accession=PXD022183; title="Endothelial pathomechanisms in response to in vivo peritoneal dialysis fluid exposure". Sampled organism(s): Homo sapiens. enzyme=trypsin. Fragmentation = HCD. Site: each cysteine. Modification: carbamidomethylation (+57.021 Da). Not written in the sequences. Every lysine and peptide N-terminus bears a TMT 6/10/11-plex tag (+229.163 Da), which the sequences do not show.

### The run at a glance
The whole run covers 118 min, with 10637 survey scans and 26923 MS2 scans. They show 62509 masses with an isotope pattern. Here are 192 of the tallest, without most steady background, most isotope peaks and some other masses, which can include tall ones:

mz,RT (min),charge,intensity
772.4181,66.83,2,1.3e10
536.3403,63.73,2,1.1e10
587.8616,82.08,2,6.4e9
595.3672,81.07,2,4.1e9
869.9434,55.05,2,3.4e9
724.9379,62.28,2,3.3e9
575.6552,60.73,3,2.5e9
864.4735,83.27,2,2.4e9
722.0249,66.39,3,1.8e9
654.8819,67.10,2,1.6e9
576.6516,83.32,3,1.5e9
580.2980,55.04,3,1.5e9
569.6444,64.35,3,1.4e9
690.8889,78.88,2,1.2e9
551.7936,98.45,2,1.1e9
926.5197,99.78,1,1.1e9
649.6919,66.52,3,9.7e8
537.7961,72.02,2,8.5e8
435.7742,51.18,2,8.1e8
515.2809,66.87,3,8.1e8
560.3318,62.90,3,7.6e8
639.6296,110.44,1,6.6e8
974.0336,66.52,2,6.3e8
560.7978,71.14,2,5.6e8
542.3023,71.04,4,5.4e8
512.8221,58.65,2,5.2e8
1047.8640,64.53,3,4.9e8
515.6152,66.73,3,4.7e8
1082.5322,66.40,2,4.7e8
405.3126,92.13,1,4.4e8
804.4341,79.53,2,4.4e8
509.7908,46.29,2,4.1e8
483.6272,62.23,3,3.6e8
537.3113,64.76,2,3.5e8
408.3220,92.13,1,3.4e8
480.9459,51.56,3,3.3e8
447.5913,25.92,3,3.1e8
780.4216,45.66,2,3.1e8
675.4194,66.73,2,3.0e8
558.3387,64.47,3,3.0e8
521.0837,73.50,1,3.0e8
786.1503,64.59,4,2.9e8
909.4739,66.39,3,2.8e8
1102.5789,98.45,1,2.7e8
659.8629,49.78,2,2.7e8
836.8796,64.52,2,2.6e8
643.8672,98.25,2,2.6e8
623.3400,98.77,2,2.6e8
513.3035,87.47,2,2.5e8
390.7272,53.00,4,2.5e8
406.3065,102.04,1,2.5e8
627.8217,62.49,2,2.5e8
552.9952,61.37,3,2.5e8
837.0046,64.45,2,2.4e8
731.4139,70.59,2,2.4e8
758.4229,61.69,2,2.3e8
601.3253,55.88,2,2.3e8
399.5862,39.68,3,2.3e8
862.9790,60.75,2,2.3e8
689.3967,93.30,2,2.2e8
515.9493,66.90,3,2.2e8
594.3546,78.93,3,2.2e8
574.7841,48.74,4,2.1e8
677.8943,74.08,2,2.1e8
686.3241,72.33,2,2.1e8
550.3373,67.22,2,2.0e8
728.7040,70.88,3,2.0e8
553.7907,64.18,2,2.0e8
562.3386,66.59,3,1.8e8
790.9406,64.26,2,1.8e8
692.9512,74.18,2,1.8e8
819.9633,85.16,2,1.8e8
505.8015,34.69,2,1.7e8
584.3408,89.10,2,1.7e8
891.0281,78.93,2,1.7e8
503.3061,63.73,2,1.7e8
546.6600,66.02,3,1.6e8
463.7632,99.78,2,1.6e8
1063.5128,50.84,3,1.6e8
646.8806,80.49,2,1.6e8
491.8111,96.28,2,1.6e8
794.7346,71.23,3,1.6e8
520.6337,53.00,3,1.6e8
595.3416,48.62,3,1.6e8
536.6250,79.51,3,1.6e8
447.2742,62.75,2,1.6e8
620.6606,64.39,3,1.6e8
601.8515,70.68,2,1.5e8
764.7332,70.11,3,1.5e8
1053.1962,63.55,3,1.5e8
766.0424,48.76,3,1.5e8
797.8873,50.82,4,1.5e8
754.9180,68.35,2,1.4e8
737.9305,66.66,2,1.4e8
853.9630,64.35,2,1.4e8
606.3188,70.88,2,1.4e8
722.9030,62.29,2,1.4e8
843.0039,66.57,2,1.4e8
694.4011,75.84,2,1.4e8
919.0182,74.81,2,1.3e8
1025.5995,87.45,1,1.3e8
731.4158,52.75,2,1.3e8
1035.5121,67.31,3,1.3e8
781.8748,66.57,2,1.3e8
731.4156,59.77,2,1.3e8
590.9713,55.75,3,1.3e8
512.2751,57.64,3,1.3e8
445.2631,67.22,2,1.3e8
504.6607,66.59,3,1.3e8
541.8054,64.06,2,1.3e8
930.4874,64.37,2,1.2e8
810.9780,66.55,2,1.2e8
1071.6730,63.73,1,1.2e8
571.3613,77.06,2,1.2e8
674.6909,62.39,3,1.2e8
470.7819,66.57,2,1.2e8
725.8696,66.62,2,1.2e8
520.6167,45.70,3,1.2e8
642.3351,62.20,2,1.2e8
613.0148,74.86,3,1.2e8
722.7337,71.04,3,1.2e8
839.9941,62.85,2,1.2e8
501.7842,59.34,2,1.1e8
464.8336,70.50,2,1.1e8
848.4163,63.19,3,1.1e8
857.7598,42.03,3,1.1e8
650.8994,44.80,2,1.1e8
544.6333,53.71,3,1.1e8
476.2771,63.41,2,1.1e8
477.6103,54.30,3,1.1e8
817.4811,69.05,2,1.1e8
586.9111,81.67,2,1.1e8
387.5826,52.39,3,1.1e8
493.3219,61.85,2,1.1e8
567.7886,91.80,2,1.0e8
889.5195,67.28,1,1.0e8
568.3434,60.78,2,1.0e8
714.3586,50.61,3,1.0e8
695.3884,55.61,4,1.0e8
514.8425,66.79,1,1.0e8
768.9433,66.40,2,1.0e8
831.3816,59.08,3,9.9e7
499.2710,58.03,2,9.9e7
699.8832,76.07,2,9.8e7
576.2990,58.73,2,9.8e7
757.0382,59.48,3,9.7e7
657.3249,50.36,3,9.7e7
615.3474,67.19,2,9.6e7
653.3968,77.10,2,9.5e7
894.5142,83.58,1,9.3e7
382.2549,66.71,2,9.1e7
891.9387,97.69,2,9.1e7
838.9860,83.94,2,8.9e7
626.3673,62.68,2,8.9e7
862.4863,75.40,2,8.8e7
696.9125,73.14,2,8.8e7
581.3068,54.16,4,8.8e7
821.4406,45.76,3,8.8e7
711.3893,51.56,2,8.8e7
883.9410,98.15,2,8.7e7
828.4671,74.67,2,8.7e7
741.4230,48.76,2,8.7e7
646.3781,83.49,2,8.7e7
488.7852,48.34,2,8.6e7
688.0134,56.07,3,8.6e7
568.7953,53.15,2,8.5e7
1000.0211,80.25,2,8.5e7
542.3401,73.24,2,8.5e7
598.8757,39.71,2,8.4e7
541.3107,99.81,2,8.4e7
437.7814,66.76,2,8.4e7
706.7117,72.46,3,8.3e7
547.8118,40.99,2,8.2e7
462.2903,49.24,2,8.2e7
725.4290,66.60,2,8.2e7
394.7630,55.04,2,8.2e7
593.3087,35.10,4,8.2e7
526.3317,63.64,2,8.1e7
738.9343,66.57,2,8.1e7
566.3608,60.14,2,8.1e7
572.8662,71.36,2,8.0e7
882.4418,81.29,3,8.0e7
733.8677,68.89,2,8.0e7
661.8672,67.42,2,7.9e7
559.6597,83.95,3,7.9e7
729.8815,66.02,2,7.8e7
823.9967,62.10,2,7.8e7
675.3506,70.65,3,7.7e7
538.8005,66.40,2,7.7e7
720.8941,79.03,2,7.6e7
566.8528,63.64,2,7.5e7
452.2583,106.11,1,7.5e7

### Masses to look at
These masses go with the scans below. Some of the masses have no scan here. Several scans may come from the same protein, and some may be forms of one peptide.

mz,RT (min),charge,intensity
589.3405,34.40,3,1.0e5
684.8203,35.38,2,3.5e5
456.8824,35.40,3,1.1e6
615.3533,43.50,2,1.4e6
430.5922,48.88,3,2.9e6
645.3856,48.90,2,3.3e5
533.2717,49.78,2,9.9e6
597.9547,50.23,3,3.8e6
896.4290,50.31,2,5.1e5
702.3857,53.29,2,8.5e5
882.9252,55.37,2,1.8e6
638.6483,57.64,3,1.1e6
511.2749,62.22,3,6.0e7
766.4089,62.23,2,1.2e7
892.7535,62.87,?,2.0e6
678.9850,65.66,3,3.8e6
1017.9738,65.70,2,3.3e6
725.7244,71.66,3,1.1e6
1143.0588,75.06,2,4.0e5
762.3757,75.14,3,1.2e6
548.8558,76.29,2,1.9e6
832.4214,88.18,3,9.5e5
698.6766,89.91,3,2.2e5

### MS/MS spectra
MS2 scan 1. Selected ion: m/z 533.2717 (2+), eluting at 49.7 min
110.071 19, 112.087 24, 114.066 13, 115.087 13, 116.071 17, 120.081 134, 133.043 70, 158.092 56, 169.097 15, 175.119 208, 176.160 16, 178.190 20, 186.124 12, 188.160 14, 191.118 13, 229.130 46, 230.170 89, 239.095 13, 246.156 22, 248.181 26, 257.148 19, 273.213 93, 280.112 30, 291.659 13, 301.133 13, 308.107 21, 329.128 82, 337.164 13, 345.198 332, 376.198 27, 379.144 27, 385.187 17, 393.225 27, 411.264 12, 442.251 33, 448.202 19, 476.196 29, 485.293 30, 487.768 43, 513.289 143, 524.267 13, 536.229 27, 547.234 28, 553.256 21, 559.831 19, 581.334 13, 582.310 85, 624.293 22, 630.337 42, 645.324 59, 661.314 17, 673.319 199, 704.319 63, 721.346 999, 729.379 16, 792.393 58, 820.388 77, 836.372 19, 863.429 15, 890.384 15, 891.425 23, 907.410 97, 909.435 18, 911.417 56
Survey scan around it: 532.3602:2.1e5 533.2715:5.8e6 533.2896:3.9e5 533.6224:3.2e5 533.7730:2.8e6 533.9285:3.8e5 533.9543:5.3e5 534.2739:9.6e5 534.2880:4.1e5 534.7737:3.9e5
First choice: DPACFAR
Confidence in the match: almost certain
Could also be: n/a
Source protein: Somatomedin-B and thrombospondin type-1 domain-containing protein (SBSPON, Q8IVN8)
Annotated peaks: 112.087 (immonium R-NH3) | 120.081 (immonium F) | 133.043 (immonium C(cam)) | 158.092 (y1-NH3) | 169.097 (internal PA) | 175.119 (y1) | 229.130 (y2-NH3) | 230.170 (tag ion) | 246.156 (y2) | 280.112 (internal CF-CO) | 308.107 (internal CF) | 329.128 (internal PAC) | 345.198 (b1) | 376.198 (y3-NH3) | 379.144 (internal ACF) | 393.225 (y3) | 442.251 (b2) | 476.196 (internal PACF) | 485.293 (a3) | 513.289 (b3) | 524.267 (prec-H2O²⁺) | 536.229 (y4-NH3) | 547.234 (internal PACFA) | 553.256 (y4) | 624.293 (y5) | 645.324 (a4) | 673.319 (b4) | 704.319 (y6-NH3) | 721.346 (y6) | 792.393 (a5) | 820.388 (b5) | 863.429 (a6) | 891.425 (b6)

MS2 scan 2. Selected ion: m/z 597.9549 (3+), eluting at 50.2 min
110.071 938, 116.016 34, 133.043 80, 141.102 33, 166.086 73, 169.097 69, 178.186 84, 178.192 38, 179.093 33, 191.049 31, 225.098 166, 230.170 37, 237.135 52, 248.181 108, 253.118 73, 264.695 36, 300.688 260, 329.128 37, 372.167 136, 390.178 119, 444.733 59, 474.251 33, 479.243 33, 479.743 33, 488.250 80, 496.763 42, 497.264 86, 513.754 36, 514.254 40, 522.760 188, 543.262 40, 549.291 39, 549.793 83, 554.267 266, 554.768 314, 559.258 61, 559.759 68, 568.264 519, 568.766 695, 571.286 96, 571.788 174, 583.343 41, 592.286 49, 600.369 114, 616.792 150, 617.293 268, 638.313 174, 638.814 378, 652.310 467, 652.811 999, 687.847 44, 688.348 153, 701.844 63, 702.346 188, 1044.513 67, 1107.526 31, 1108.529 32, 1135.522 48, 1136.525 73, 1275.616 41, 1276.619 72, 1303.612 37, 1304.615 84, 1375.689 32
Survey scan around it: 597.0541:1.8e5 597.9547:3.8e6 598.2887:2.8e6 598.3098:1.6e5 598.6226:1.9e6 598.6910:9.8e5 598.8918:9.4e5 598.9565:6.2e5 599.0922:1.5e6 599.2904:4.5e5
First choice: RVDQCSCPAVHSF
Confidence in the match: almost certain
Could also be: n/a
Source protein: Somatomedin-B and thrombospondin type-1 domain-containing protein (SBSPON, Q8IVN8)
Annotated peaks: 110.071 (immonium H) | 133.043 (immonium C(cam)) | 166.086 (y1) | 230.170 (tag ion) | 253.118 (y2) | 300.688 (b3²⁺) | 329.128 (internal CPA) | 372.167 (y3-H2O) | 390.178 (y3) | 444.733 (b5²⁺) | 479.243 (b6-H2O²⁺) | 479.743 (b6-H2O²⁺ 13C) | 488.250 (b6²⁺) | 559.258 (b7-H2O²⁺) | 559.759 (b7-H2O²⁺ 13C) | 568.264 (b7²⁺) | 568.766 (b7²⁺ 13C) | 583.343 (b3-NH3) | 592.286 (prec-NH3³⁺) | 600.369 (b3) | 616.792 (b8²⁺) | 652.310 (b9²⁺) | 701.844 (b10²⁺) | 1107.526 (a7) | 1108.529 (a7 13C) | 1135.522 (b7) | 1275.616 (a9) | 1303.612 (b9)

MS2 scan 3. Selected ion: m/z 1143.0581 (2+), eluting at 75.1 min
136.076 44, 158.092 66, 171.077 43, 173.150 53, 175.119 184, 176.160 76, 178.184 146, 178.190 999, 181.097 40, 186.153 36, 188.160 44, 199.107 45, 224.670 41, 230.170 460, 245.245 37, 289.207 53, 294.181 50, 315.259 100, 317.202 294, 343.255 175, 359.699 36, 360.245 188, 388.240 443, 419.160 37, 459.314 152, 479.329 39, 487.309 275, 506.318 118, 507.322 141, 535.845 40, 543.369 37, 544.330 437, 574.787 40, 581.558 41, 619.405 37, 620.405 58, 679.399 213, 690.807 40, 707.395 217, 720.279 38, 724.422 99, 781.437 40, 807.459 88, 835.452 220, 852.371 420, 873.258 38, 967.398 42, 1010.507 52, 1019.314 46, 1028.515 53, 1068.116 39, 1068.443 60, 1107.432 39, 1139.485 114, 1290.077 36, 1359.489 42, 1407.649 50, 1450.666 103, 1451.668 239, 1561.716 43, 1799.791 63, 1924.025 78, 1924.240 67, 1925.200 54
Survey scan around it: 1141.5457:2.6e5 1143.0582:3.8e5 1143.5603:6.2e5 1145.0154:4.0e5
First choice: SAVGYQPTLATDMGTMQER
Confidence in the match: almost certain
Could also be: n/a
Source protein: ATP synthase F(1) complex subunit beta, mitochondrial (ATP5F1B, P06576)
Annotated peaks: 136.076 (immonium Y) | 158.092 (y1-NH3) | 175.119 (y1) | 181.097 (internal PT-H2O) | 199.107 (internal PT) | 230.170 (tag ion) | 289.207 (a1) | 317.202 (b1) | 360.245 (a2) | 388.240 (b2) | 419.160 (internal ATDM) | 459.314 (a3) | 487.309 (b3) | 544.330 (b4) | 679.399 (a5) | 707.395 (b5) | 807.459 (a6) | 835.452 (b6) | 852.371 (y7) | 967.398 (y8) | 1068.443 (y9) | 1139.485 (y10) | 1450.666 (y13)

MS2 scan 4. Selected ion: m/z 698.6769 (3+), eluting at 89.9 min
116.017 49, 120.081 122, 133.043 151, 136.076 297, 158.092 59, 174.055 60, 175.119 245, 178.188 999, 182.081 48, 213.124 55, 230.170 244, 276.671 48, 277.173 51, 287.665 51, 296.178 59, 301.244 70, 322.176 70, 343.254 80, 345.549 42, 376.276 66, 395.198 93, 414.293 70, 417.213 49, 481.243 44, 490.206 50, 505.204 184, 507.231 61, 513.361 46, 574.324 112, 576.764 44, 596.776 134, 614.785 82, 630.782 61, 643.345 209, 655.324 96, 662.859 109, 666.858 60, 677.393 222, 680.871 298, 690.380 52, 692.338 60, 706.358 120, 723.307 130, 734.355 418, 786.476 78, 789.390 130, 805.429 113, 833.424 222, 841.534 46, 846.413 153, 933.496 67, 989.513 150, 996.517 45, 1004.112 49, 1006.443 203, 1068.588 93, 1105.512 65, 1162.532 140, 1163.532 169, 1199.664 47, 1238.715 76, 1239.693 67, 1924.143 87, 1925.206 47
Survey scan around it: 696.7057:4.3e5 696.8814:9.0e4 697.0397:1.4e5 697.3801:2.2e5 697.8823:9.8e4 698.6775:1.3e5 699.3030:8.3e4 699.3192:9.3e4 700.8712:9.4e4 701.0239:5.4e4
First choice: LACCVVGVCGPGLW[+31.9898]ER
Confidence in the match: highly likely
Could also be: n/a
Source protein: Extracellular superoxide dismutase [Cu-Zn] (SOD3, P08294)
Annotated peaks: 133.043 (immonium C(cam)) | 158.092 (y1-NH3) | 175.119 (y1) | 230.170 (tag ion) | 343.254 (b1) | 395.198 (y6²⁺) | 414.293 (b2) | 505.204 (y3-NH3) | 574.324 (b3) | 692.338 (y5) | 706.358 (a4) | 734.355 (b4) | 789.390 (y6) | 805.429 (a5) | 833.424 (b5) | 846.413 (y7) | 989.513 (b7) | 1006.443 (y8) | 1105.512 (y9) | 1162.532 (y10) | 1163.532 (y10 13C)

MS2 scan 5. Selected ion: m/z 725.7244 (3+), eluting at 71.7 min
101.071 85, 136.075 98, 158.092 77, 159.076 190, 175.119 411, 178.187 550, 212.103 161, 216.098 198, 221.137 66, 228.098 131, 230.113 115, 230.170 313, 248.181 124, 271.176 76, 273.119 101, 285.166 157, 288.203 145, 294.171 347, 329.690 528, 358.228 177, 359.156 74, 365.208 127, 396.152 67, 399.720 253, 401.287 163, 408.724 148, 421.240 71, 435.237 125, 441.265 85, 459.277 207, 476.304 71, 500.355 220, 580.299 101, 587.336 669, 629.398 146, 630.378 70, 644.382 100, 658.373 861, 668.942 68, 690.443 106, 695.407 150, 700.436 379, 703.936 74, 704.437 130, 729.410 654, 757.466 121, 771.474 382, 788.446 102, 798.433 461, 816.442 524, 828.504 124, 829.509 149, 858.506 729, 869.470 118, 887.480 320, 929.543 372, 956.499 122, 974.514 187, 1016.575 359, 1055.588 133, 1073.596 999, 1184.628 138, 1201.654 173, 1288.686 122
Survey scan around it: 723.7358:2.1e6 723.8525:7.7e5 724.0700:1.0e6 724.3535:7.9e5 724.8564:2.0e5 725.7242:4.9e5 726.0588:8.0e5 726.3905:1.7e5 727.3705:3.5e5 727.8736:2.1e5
First choice: QTQAASASQGSASAAEVLLR
Confidence in the match: almost certain
Could also be: n/a
Source protein: BOS complex subunit NCLN (NCLN, Q969V3)
Annotated peaks: 101.071 (immonium Q) | 158.092 (y1-NH3) | 159.076 (internal AS) | 175.119 (y1) | 212.103 (internal TQ-H2O) | 216.098 (internal SQ) | 230.113 (internal TQ) | 230.170 (tag ion) | 271.176 (y2-NH3) | 273.119 (internal SQG) | 288.203 (y2) | 358.228 (b1) | 359.156 (internal SAAE) | 401.287 (y3) | 421.240 (y8-NH3²⁺) | 441.265 (b2-H2O) | 459.277 (b2) | 500.355 (y4) | 587.336 (b3) | 629.398 (y5) | 630.378 (a4) | 658.373 (b4) | 700.436 (y6) | 729.410 (b5) | 771.474 (y7) | 788.446 (a6) | 798.433 (b6-H2O) | 816.442 (b6) | 858.506 (y8) | 869.470 (b7-H2O) | 887.480 (b7) | 929.543 (y9) | 956.499 (b8-H2O) | 974.514 (b8) | 1016.575 (y10) | 1055.588 (y11-H2O) | 1073.596 (y11) | 1184.628 (y12-NH3) | 1201.654 (y12) | 1288.686 (y13)

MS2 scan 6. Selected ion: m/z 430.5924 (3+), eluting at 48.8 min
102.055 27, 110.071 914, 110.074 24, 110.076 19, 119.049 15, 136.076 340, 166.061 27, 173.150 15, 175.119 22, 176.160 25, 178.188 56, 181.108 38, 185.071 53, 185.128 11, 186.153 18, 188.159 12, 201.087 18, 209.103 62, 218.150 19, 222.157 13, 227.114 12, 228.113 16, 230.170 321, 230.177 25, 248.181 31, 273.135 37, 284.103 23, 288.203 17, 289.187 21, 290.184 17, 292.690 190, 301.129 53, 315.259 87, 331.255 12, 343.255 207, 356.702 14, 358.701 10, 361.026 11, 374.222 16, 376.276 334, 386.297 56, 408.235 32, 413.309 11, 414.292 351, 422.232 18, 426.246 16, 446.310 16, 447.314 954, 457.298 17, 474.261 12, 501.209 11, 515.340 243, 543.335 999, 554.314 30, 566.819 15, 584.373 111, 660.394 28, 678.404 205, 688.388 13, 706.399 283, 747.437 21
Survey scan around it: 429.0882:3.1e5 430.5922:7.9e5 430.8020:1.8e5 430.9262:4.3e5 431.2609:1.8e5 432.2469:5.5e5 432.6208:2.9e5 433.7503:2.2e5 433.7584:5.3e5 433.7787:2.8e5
First choice: LAEYHAK
Confidence in the match: almost certain
Could also be: n/a
Source protein: Apolipoprotein A-I (APOA1, P02647)
Annotated peaks: 102.055 (immonium E) | 110.071 (immonium H) | 136.076 (immonium Y) | 181.108 (internal HA-CO) | 201.087 (internal AE) | 209.103 (internal HA) | 230.170 (tag ion) | 273.135 (internal YH-CO) | 292.690 (y3²⁺) | 301.129 (internal YH) | 315.259 (a1) | 343.255 (b1) | 374.222 (y4²⁺) | 376.276 (y1) | 386.297 (a2) | 414.292 (b2) | 422.232 (b5²⁺) | 447.314 (y2) | 474.261 (y6²⁺) | 501.209 (internal AEYH) | 515.340 (a3) | 543.335 (b3) | 584.373 (y3) | 678.404 (a4) | 688.388 (b4-H2O) | 706.399 (b4) | 747.437 (y4)

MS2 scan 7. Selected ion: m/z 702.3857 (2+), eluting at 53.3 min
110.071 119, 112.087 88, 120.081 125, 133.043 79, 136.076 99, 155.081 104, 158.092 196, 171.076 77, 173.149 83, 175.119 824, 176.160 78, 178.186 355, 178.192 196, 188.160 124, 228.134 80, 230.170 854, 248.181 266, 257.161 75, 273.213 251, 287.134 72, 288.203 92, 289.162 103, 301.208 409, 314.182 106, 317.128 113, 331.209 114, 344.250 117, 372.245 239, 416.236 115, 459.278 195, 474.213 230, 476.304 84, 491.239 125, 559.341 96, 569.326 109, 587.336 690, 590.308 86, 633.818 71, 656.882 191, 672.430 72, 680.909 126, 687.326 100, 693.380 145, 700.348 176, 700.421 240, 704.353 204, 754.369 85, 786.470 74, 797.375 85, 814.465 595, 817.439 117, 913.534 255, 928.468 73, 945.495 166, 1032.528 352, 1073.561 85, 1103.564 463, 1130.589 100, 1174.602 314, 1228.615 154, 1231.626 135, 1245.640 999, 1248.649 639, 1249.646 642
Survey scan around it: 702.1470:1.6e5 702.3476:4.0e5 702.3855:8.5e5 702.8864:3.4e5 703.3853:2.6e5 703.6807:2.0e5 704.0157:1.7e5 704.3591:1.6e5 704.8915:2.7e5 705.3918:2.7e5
First choice: AASQINVCGVR
Confidence in the match: almost certain
Could also be: n/a
Source protein: KN motif and ankyrin repeat domain-containing protein 1 (KANK1, Q14678)
Annotated peaks: 112.087 (immonium R-NH3) | 133.043 (immonium C(cam)) | 158.092 (y1-NH3) | 175.119 (y1) | 228.134 (internal IN) | 230.170 (tag ion) | 257.161 (y2-NH3) | 273.213 (a1) | 287.134 (internal ASQ) | 301.208 (b1) | 314.182 (y3-NH3) | 317.128 (internal VCG) | 331.209 (y3) | 344.250 (a2) | 372.245 (b2) | 459.278 (b3) | 474.213 (y4-NH3) | 491.239 (y4) | 559.341 (a4) | 569.326 (b4-H2O) | 587.336 (b4) | 590.308 (y5) | 672.430 (a5) | 687.326 (y6-NH3) | 693.380 (prec-H2O²⁺) | 700.421 (b5) | 704.353 (y6) | 786.470 (a6) | 814.465 (b6) | 817.439 (y7) | 913.534 (b7) | 928.468 (y8-NH3) | 945.495 (y8) | 1032.528 (y9) | 1073.561 (b8) | 1103.564 (y10) | 1130.589 (b9)

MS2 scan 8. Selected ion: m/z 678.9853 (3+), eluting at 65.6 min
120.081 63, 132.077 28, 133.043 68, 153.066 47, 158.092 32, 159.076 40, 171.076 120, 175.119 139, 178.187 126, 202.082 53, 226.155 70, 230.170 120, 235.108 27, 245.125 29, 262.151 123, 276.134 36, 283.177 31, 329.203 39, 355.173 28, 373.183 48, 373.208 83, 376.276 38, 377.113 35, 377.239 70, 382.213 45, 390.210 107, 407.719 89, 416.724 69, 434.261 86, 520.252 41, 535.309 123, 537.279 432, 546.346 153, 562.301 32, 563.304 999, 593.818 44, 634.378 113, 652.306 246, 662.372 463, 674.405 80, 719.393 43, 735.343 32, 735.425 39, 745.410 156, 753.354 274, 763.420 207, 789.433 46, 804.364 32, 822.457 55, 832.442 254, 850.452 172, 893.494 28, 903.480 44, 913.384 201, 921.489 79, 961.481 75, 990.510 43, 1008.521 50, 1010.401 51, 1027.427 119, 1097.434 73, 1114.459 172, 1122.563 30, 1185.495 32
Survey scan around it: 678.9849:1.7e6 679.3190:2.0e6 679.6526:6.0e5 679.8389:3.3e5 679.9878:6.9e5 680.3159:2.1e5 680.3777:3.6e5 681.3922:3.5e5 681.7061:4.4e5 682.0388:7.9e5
First choice: FGEVTSASNCTDFQSR
Confidence in the match: almost certain
Could also be: n/a
Source protein: Serine--tRNA ligase, mitochondrial (SARS2, Q9NP81)
Annotated peaks: 120.081 (immonium F) | 133.043 (immonium C(cam)) | 158.092 (y1-NH3) | 159.076 (internal SA) | 175.119 (y1) | 202.082 (internal SN) | 230.170 (tag ion) | 245.125 (y2-NH3) | 262.151 (y2) | 276.134 (internal FQ) | 373.183 (y3-NH3) | 377.113 (internal CTD) | 377.239 (b1) | 390.210 (y3) | 434.261 (b2) | 520.252 (y4-NH3) | 535.309 (a3) | 537.279 (y4) | 563.304 (b3) | 634.378 (a4) | 652.306 (y5) | 662.372 (b4) | 735.343 (y6-H2O) | 735.425 (a5) | 745.410 (b5-H2O) | 753.354 (y6) | 763.420 (b5) | 822.457 (a6) | 832.442 (b6-H2O) | 850.452 (b6) | 893.494 (a7) | 903.480 (b7-H2O) | 913.384 (y7) | 921.489 (b7) | 990.510 (b8-H2O) | 1008.521 (b8) | 1010.401 (y8-NH3) | 1027.427 (y8) | 1097.434 (y9-NH3) | 1114.459 (y9) | 1122.563 (b9) | 1185.495 (y10)

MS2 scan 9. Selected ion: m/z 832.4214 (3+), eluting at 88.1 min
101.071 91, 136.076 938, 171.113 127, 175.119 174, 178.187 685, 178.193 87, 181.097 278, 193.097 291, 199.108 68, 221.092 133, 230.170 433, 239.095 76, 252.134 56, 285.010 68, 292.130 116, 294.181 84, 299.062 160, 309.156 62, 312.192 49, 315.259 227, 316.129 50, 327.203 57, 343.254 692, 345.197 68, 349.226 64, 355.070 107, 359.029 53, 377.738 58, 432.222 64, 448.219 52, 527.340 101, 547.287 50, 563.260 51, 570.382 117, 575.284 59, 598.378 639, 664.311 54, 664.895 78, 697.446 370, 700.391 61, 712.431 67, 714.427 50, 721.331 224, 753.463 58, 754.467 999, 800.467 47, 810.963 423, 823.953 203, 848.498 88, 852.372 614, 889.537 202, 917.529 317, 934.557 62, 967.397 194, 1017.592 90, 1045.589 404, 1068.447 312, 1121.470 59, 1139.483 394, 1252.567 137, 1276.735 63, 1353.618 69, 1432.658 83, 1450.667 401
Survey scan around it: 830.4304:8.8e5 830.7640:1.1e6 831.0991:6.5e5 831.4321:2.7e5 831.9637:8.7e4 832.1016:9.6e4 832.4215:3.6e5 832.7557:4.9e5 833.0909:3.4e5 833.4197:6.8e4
Against scan 3, the neutral mass is about 210.14 Da heavier. Shared peaks include scan 3's y1, y7, y8, y9, y10 and y13. Moved by the same mass: that scan's b1 to 527.340 (b3 here), b2 to 598.378 (b4 here), b3 to 697.446 (b5 here), b4 to 754.467 (b6 here), b5 to 917.529 (b7 here).
First choice: IPSAVGYQPTLATDMGTMQER
Confidence in the match: almost certain
Could also be: n/a
Source protein: ATP synthase F(1) complex subunit beta, mitochondrial (ATP5F1B, P06576)
Annotated peaks: 101.071 (immonium Q) | 136.076 (immonium Y) | 171.113 (internal AV) | 175.119 (y1) | 181.097 (internal PT-H2O) | 193.097 (internal GY-CO) | 199.108 (internal PT) | 221.092 (internal GY) | 230.170 (tag ion) | 292.130 (internal YQ) | 294.181 (internal PTL-H2O) | 312.192 (internal PTL) | 315.259 (a1) | 343.254 (b1) | 432.222 (y3) | 448.219 (internal VGYQ) | 527.340 (b3) | 563.260 (y4) | 570.382 (a4) | 575.284 (internal PSAVGY) | 598.378 (b4) | 664.311 (y5) | 697.446 (b5) | 721.331 (y6) | 754.467 (b6) | 852.372 (y7) | 889.537 (a7) | 917.529 (b7) | 967.397 (y8) | 1017.592 (a8) | 1045.589 (b8) | 1068.447 (y9) | 1121.470 (y10-H2O) | 1139.483 (y10) | 1252.567 (y11) | 1353.618 (y12) | 1432.658 (y13-H2O) | 1450.667 (y13)

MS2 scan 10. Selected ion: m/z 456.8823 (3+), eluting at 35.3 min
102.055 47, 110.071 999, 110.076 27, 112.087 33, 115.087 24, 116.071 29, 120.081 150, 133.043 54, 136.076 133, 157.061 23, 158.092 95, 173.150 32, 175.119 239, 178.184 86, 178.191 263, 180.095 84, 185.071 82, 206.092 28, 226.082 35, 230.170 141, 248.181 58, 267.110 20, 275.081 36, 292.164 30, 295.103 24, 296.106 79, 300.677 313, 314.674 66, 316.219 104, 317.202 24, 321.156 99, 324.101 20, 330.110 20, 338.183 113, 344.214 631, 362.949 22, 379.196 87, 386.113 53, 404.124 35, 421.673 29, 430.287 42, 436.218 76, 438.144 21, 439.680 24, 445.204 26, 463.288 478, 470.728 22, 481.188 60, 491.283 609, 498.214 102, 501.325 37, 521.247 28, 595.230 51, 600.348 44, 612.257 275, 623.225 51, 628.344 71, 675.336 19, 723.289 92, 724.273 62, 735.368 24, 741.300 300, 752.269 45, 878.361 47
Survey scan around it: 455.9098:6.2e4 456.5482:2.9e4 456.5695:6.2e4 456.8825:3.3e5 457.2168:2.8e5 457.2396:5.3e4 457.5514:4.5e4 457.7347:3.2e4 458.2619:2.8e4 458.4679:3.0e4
First choice: NFHENCYR
Confidence in the match: almost certain
Could also be: n/a
Source protein: Filamin-binding LIM protein 1 (FBLIM1, Q8WUP2)
Annotated peaks: 102.055 (immonium E) | 110.071 (immonium H) | 112.087 (immonium R-NH3) | 120.081 (immonium F) | 133.043 (immonium C(cam)) | 136.076 (immonium Y) | 158.092 (y1-NH3) | 175.119 (y1) | 230.170 (tag ion) | 267.110 (internal HE) | 275.081 (internal NC) | 296.106 (internal CY-CO) | 314.674 (b3²⁺) | 316.219 (a1) | 321.156 (y2-NH3) | 324.101 (internal CY) | 338.183 (y2) | 344.214 (b1) | 379.196 (b4²⁺) | 386.113 (internal ENC-H2O) | 404.124 (internal ENC) | 436.218 (b5²⁺) | 438.144 (internal NCY) | 439.680 (y6²⁺) | 463.288 (a2) | 481.188 (y3-NH3) | 491.283 (b2) | 498.214 (y3) | 595.230 (y4-NH3) | 600.348 (a3) | 612.257 (y4) | 628.344 (b3) | 723.289 (y5-H2O) | 724.273 (y5-NH3) | 741.300 (y5) | 878.361 (y6)

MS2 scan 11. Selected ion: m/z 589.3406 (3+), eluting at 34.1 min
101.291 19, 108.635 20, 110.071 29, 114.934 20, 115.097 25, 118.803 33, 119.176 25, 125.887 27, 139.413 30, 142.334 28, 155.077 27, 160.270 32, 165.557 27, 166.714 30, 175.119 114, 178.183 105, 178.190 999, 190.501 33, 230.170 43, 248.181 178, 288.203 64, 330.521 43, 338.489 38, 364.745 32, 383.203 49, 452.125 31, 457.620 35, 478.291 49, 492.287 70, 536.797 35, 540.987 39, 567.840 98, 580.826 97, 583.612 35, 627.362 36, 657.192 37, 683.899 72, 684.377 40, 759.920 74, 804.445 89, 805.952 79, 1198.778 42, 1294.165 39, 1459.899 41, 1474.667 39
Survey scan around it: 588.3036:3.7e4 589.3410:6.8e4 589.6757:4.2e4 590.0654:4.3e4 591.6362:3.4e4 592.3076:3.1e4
First choice: none found

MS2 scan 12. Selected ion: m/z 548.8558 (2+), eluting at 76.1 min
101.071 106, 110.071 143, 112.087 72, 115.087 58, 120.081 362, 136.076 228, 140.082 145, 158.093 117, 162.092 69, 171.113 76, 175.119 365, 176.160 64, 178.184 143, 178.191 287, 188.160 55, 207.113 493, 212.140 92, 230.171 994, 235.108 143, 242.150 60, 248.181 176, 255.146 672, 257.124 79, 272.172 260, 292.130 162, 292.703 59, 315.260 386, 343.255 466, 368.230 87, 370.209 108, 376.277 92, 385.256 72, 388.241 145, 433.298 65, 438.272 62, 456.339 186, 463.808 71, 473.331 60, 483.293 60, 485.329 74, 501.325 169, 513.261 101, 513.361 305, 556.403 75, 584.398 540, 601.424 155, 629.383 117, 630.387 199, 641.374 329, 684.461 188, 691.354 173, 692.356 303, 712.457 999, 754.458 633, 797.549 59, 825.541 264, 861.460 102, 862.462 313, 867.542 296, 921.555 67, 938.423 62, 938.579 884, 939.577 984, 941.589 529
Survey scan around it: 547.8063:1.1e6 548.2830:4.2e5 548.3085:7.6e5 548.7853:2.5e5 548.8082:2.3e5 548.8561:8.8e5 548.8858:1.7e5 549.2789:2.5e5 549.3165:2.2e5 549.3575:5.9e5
First choice: ILGAQLPR
Confidence in the match: almost certain
Could also be: n/a
Source protein: Pyridine nucleotide-disulfide oxidoreductase domain-containing protein 2 (PYROXD2, Q8N2H3)
Annotated peaks: 101.071 (immonium Q) | 112.087 (immonium R-NH3) | 158.093 (y1-NH3) | 175.119 (y1) | 230.171 (tag ion) | 242.150 (internal LGA) | 255.146 (y2-NH3) | 257.124 (internal GAQ) | 272.172 (y2) | 315.260 (a1) | 343.255 (b1) | 368.230 (y3-NH3) | 370.209 (internal LGAQ) | 385.256 (y3) | 456.339 (b2) | 513.361 (b3) | 556.403 (a4) | 584.398 (b4) | 641.374 (y6) | 684.461 (a5) | 712.457 (b5) | 754.458 (y7) | 797.549 (a6) | 825.541 (b6)

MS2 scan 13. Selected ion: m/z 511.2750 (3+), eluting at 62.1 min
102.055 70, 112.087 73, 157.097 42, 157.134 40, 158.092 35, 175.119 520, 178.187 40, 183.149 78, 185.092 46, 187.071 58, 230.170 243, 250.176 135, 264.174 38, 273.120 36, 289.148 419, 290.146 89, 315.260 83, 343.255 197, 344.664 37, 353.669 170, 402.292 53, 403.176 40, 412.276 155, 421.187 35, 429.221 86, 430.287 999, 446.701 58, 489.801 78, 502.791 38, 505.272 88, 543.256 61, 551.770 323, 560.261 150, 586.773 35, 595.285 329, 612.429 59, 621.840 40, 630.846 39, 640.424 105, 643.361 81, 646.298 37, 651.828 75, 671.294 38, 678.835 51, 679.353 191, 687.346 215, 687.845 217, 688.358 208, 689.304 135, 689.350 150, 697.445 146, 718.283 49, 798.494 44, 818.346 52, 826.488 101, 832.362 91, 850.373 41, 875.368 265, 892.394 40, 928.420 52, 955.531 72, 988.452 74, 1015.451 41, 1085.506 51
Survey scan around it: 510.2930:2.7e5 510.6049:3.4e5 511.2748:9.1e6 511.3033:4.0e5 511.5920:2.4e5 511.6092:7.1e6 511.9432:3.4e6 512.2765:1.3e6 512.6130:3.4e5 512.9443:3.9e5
First choice: LSPLGEEMRDR
Confidence in the match: almost certain
Could also be: n/a
Source protein: Apolipoprotein A-I (APOA1, P02647)
Annotated peaks: 102.055 (immonium E) | 112.087 (immonium R-NH3) | 157.097 (internal SP-CO) | 158.092 (y1-NH3) | 175.119 (y1) | 185.092 (internal SP) | 187.071 (internal GE) | 230.170 (tag ion) | 273.120 (y2-NH3) | 289.148 (y4²⁺) | 290.146 (y2) | 315.260 (a1) | 343.255 (b1) | 344.664 (y5-H2O²⁺) | 353.669 (y5²⁺) | 402.292 (a2) | 403.176 (internal MRD) | 412.276 (b2-H2O) | 429.221 (y3-NH3) | 430.287 (b2) | 446.701 (y7²⁺) | 505.272 (prec-H2O³⁺) | 543.256 (y9-NH3²⁺) | 551.770 (y9²⁺) | 560.261 (y4-NH3) | 586.773 (y10-NH3²⁺) | 595.285 (y10²⁺) | 612.429 (a4) | 621.840 (b9²⁺) | 640.424 (b4) | 679.353 (b10²⁺) | 689.304 (y5-NH3) | 697.445 (b5) | 798.494 (a6) | 818.346 (y6-NH3) | 826.488 (b6) | 875.368 (y7-NH3) | 892.394 (y7) | 955.531 (b7) | 988.452 (y8-NH3) | 1085.506 (y9-NH3)

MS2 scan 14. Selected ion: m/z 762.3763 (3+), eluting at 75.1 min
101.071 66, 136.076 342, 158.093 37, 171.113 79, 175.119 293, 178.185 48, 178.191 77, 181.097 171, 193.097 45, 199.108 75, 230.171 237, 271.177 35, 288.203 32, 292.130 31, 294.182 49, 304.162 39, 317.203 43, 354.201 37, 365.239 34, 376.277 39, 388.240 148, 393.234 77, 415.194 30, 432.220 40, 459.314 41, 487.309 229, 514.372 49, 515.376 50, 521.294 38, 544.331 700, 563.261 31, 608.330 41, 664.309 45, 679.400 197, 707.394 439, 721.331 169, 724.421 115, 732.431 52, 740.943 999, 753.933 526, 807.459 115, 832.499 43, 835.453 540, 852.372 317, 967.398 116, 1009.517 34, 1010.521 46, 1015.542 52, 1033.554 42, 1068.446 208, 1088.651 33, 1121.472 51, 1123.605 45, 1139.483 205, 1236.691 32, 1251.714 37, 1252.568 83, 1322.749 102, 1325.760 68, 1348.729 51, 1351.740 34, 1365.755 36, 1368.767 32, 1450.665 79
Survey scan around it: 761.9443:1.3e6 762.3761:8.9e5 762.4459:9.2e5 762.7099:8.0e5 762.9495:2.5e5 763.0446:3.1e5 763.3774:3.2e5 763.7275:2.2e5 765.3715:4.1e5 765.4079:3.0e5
The same neutral mass as scan 3, at another charge and at about the same time. The peaks in common include scan 3's b5, b6, y1, y7, y8, y9, y10 and y13.
First choice: SAVGYQPTLATDMGTMQER
Confidence in the match: almost certain
Could also be: n/a
Source protein: ATP synthase F(1) complex subunit beta, mitochondrial (ATP5F1B, P06576)
Annotated peaks: 101.071 (immonium Q) | 136.076 (immonium Y) | 158.093 (y1-NH3) | 171.113 (internal AV) | 175.119 (y1) | 181.097 (internal PT-H2O) | 199.108 (internal PT) | 230.171 (tag ion) | 292.130 (internal YQ) | 304.162 (y2) | 317.203 (b1) | 388.240 (b2) | 415.194 (y3-NH3) | 432.220 (y3) | 459.314 (a3) | 487.309 (b3) | 544.331 (b4) | 563.261 (y4) | 664.309 (y5) | 679.400 (a5) | 707.394 (b5) | 721.331 (y6) | 807.459 (a6) | 835.453 (b6) | 852.372 (y7) | 967.398 (y8) | 1015.542 (b8-H2O) | 1033.554 (b8) | 1068.446 (y9) | 1121.472 (y10-H2O) | 1139.483 (y10) | 1252.568 (y11) | 1450.665 (y13)

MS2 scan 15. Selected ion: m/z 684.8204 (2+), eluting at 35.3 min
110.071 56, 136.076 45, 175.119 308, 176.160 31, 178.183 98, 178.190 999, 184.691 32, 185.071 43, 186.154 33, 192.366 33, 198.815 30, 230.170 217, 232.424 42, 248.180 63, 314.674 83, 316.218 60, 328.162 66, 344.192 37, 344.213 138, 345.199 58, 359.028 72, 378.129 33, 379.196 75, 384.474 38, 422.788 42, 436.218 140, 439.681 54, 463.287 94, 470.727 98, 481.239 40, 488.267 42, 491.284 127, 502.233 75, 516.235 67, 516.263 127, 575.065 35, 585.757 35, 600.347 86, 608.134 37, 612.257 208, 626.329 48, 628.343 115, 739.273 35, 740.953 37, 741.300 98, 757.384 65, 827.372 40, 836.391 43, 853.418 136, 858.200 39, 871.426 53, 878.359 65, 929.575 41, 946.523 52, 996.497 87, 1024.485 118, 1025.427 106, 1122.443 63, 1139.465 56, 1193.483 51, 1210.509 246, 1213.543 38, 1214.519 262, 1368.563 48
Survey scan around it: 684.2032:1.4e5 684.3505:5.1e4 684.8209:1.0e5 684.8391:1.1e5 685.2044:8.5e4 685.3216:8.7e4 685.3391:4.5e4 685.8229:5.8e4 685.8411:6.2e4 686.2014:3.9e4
Same neutral mass as scan 10, at another charge and at about the same time. The peaks in common include that scan's b3, b4²⁺, b5²⁺, y1, y4, y5, y6 and y6²⁺.
First choice: NFHENCYR
Confidence in the match: almost certain
Could also be: n/a
Source protein: Filamin-binding LIM protein 1 (FBLIM1, Q8WUP2)
Annotated peaks: 110.071 (immonium H) | 136.076 (immonium Y) | 175.119 (y1) | 230.170 (tag ion) | 316.218 (a1) | 344.213 (b1) | 379.196 (b4²⁺) | 436.218 (b5²⁺) | 439.681 (y6²⁺) | 463.287 (a2) | 491.284 (b2) | 516.235 (b6²⁺) | 600.347 (a3) | 612.257 (y4) | 628.343 (b3) | 741.300 (y5) | 757.384 (b4) | 853.418 (b5-H2O) | 871.426 (b5) | 878.359 (y6) | 1025.427 (y7)

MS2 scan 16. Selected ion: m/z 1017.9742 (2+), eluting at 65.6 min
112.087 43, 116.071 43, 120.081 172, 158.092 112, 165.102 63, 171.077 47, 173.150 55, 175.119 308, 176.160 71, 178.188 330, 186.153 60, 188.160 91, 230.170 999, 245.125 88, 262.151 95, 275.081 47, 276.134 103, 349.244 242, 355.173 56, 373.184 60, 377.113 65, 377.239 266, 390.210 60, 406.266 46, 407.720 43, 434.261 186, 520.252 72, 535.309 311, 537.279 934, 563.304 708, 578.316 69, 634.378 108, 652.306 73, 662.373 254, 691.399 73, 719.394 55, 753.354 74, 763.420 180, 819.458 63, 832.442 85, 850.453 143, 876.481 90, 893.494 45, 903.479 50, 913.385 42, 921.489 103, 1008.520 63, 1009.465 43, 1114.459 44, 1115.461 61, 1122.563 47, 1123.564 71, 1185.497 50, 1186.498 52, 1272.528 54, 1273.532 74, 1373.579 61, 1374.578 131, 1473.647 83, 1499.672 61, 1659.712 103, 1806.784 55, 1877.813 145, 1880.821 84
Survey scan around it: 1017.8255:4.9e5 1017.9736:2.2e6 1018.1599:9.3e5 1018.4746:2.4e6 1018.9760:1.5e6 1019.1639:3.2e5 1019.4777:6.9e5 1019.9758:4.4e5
Same neutral mass as scan 8, in a different charge state and at about the same time. The peaks in common include scan 8's y2, y3, y4, y5, y6, y7, y9 and y10.
First choice: FGEVTSASNCTDFQSR
Confidence in the match: almost certain
Could also be: n/a
Source protein: Serine--tRNA ligase, mitochondrial (SARS2, Q9NP81)
Annotated peaks: 112.087 (immonium R-NH3) | 120.081 (immonium F) | 158.092 (y1-NH3) | 175.119 (y1) | 230.170 (tag ion) | 245.125 (y2-NH3) | 262.151 (y2) | 275.081 (internal NC) | 276.134 (internal FQ) | 349.244 (a1) | 373.184 (y3-NH3) | 377.113 (internal CTD) | 377.239 (b1) | 390.210 (y3) | 406.266 (a2) | 434.261 (b2) | 520.252 (y4-NH3) | 535.309 (a3) | 537.279 (y4) | 563.304 (b3) | 634.378 (a4) | 652.306 (y5) | 662.373 (b4) | 753.354 (y6) | 763.420 (b5) | 832.442 (b6-H2O) | 850.453 (b6) | 893.494 (a7) | 903.479 (b7-H2O) | 913.385 (y7) | 921.489 (b7) | 1008.520 (b8) | 1009.465 (prec-NH3²⁺) | 1114.459 (y9) | 1122.563 (b9) | 1185.497 (y10) | 1186.498 (y10 13C) | 1272.528 (y11) | 1273.532 (y11 13C) | 1373.579 (y12)

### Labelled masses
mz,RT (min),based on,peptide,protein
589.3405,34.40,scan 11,unknown,-
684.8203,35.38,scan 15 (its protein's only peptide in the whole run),NFHENCYR,FBLIM1 (rests on one peptide)
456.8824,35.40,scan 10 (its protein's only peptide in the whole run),NFHENCYR,FBLIM1 (rests on one peptide)
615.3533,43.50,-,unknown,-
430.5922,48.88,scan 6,LAEYHAK,APOA1
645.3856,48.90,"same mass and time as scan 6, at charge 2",LAEYHAK,APOA1
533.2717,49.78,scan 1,DPACFAR,SBSPON
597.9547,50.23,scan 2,RVDQCSCPAVHSF,SBSPON
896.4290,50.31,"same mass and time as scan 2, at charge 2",RVDQCSCPAVHSF,SBSPON
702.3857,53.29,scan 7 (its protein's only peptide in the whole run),AASQINVCGVR,KANK1 (rests on one peptide)
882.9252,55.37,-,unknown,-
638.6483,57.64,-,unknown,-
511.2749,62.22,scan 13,LSPLGEEMRDR,APOA1
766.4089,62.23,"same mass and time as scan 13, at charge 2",LSPLGEEMRDR,APOA1
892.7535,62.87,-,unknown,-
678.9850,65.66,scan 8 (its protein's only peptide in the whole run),FGEVTSASNCTDFQSR,SARS2 (rests on one peptide)
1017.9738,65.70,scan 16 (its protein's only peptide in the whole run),FGEVTSASNCTDFQSR,SARS2 (rests on one peptide)
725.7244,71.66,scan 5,QTQAASASQGSASAAEVLLR,NCLN
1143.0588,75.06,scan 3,SAVGYQPTLATDMGTMQER,ATP5F1B
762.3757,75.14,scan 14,SAVGYQPTLATDMGTMQER,ATP5F1B
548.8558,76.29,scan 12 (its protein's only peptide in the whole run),ILGAQLPR,PYROXD2 (rests on one peptide)
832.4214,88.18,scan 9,IPSAVGYQPTLATDMGTMQER,ATP5F1B
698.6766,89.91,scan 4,LACCVVGVCGPGLW[+31.9898]ER,SOD3

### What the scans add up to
- Scans 1 and 2: 2 peptides of Somatomedin-B and thrombospondin type-1 domain-containing protein (SBSPON, Q8IVN8). These scans cover residues 33-39 and 249-261 of its 264 residues.
- Scans 3, 9 and 14: 2 peptides of ATP synthase F(1) complex subunit beta, mitochondrial (ATP5F1B, P06576). These scans cover residues 325-345 of its 529 residues.
- Scans 6 and 13: 2 peptides of Apolipoprotein A-I (APOA1, P02647). These scans cover residues 165-175 and 213-219 of its 267 residues.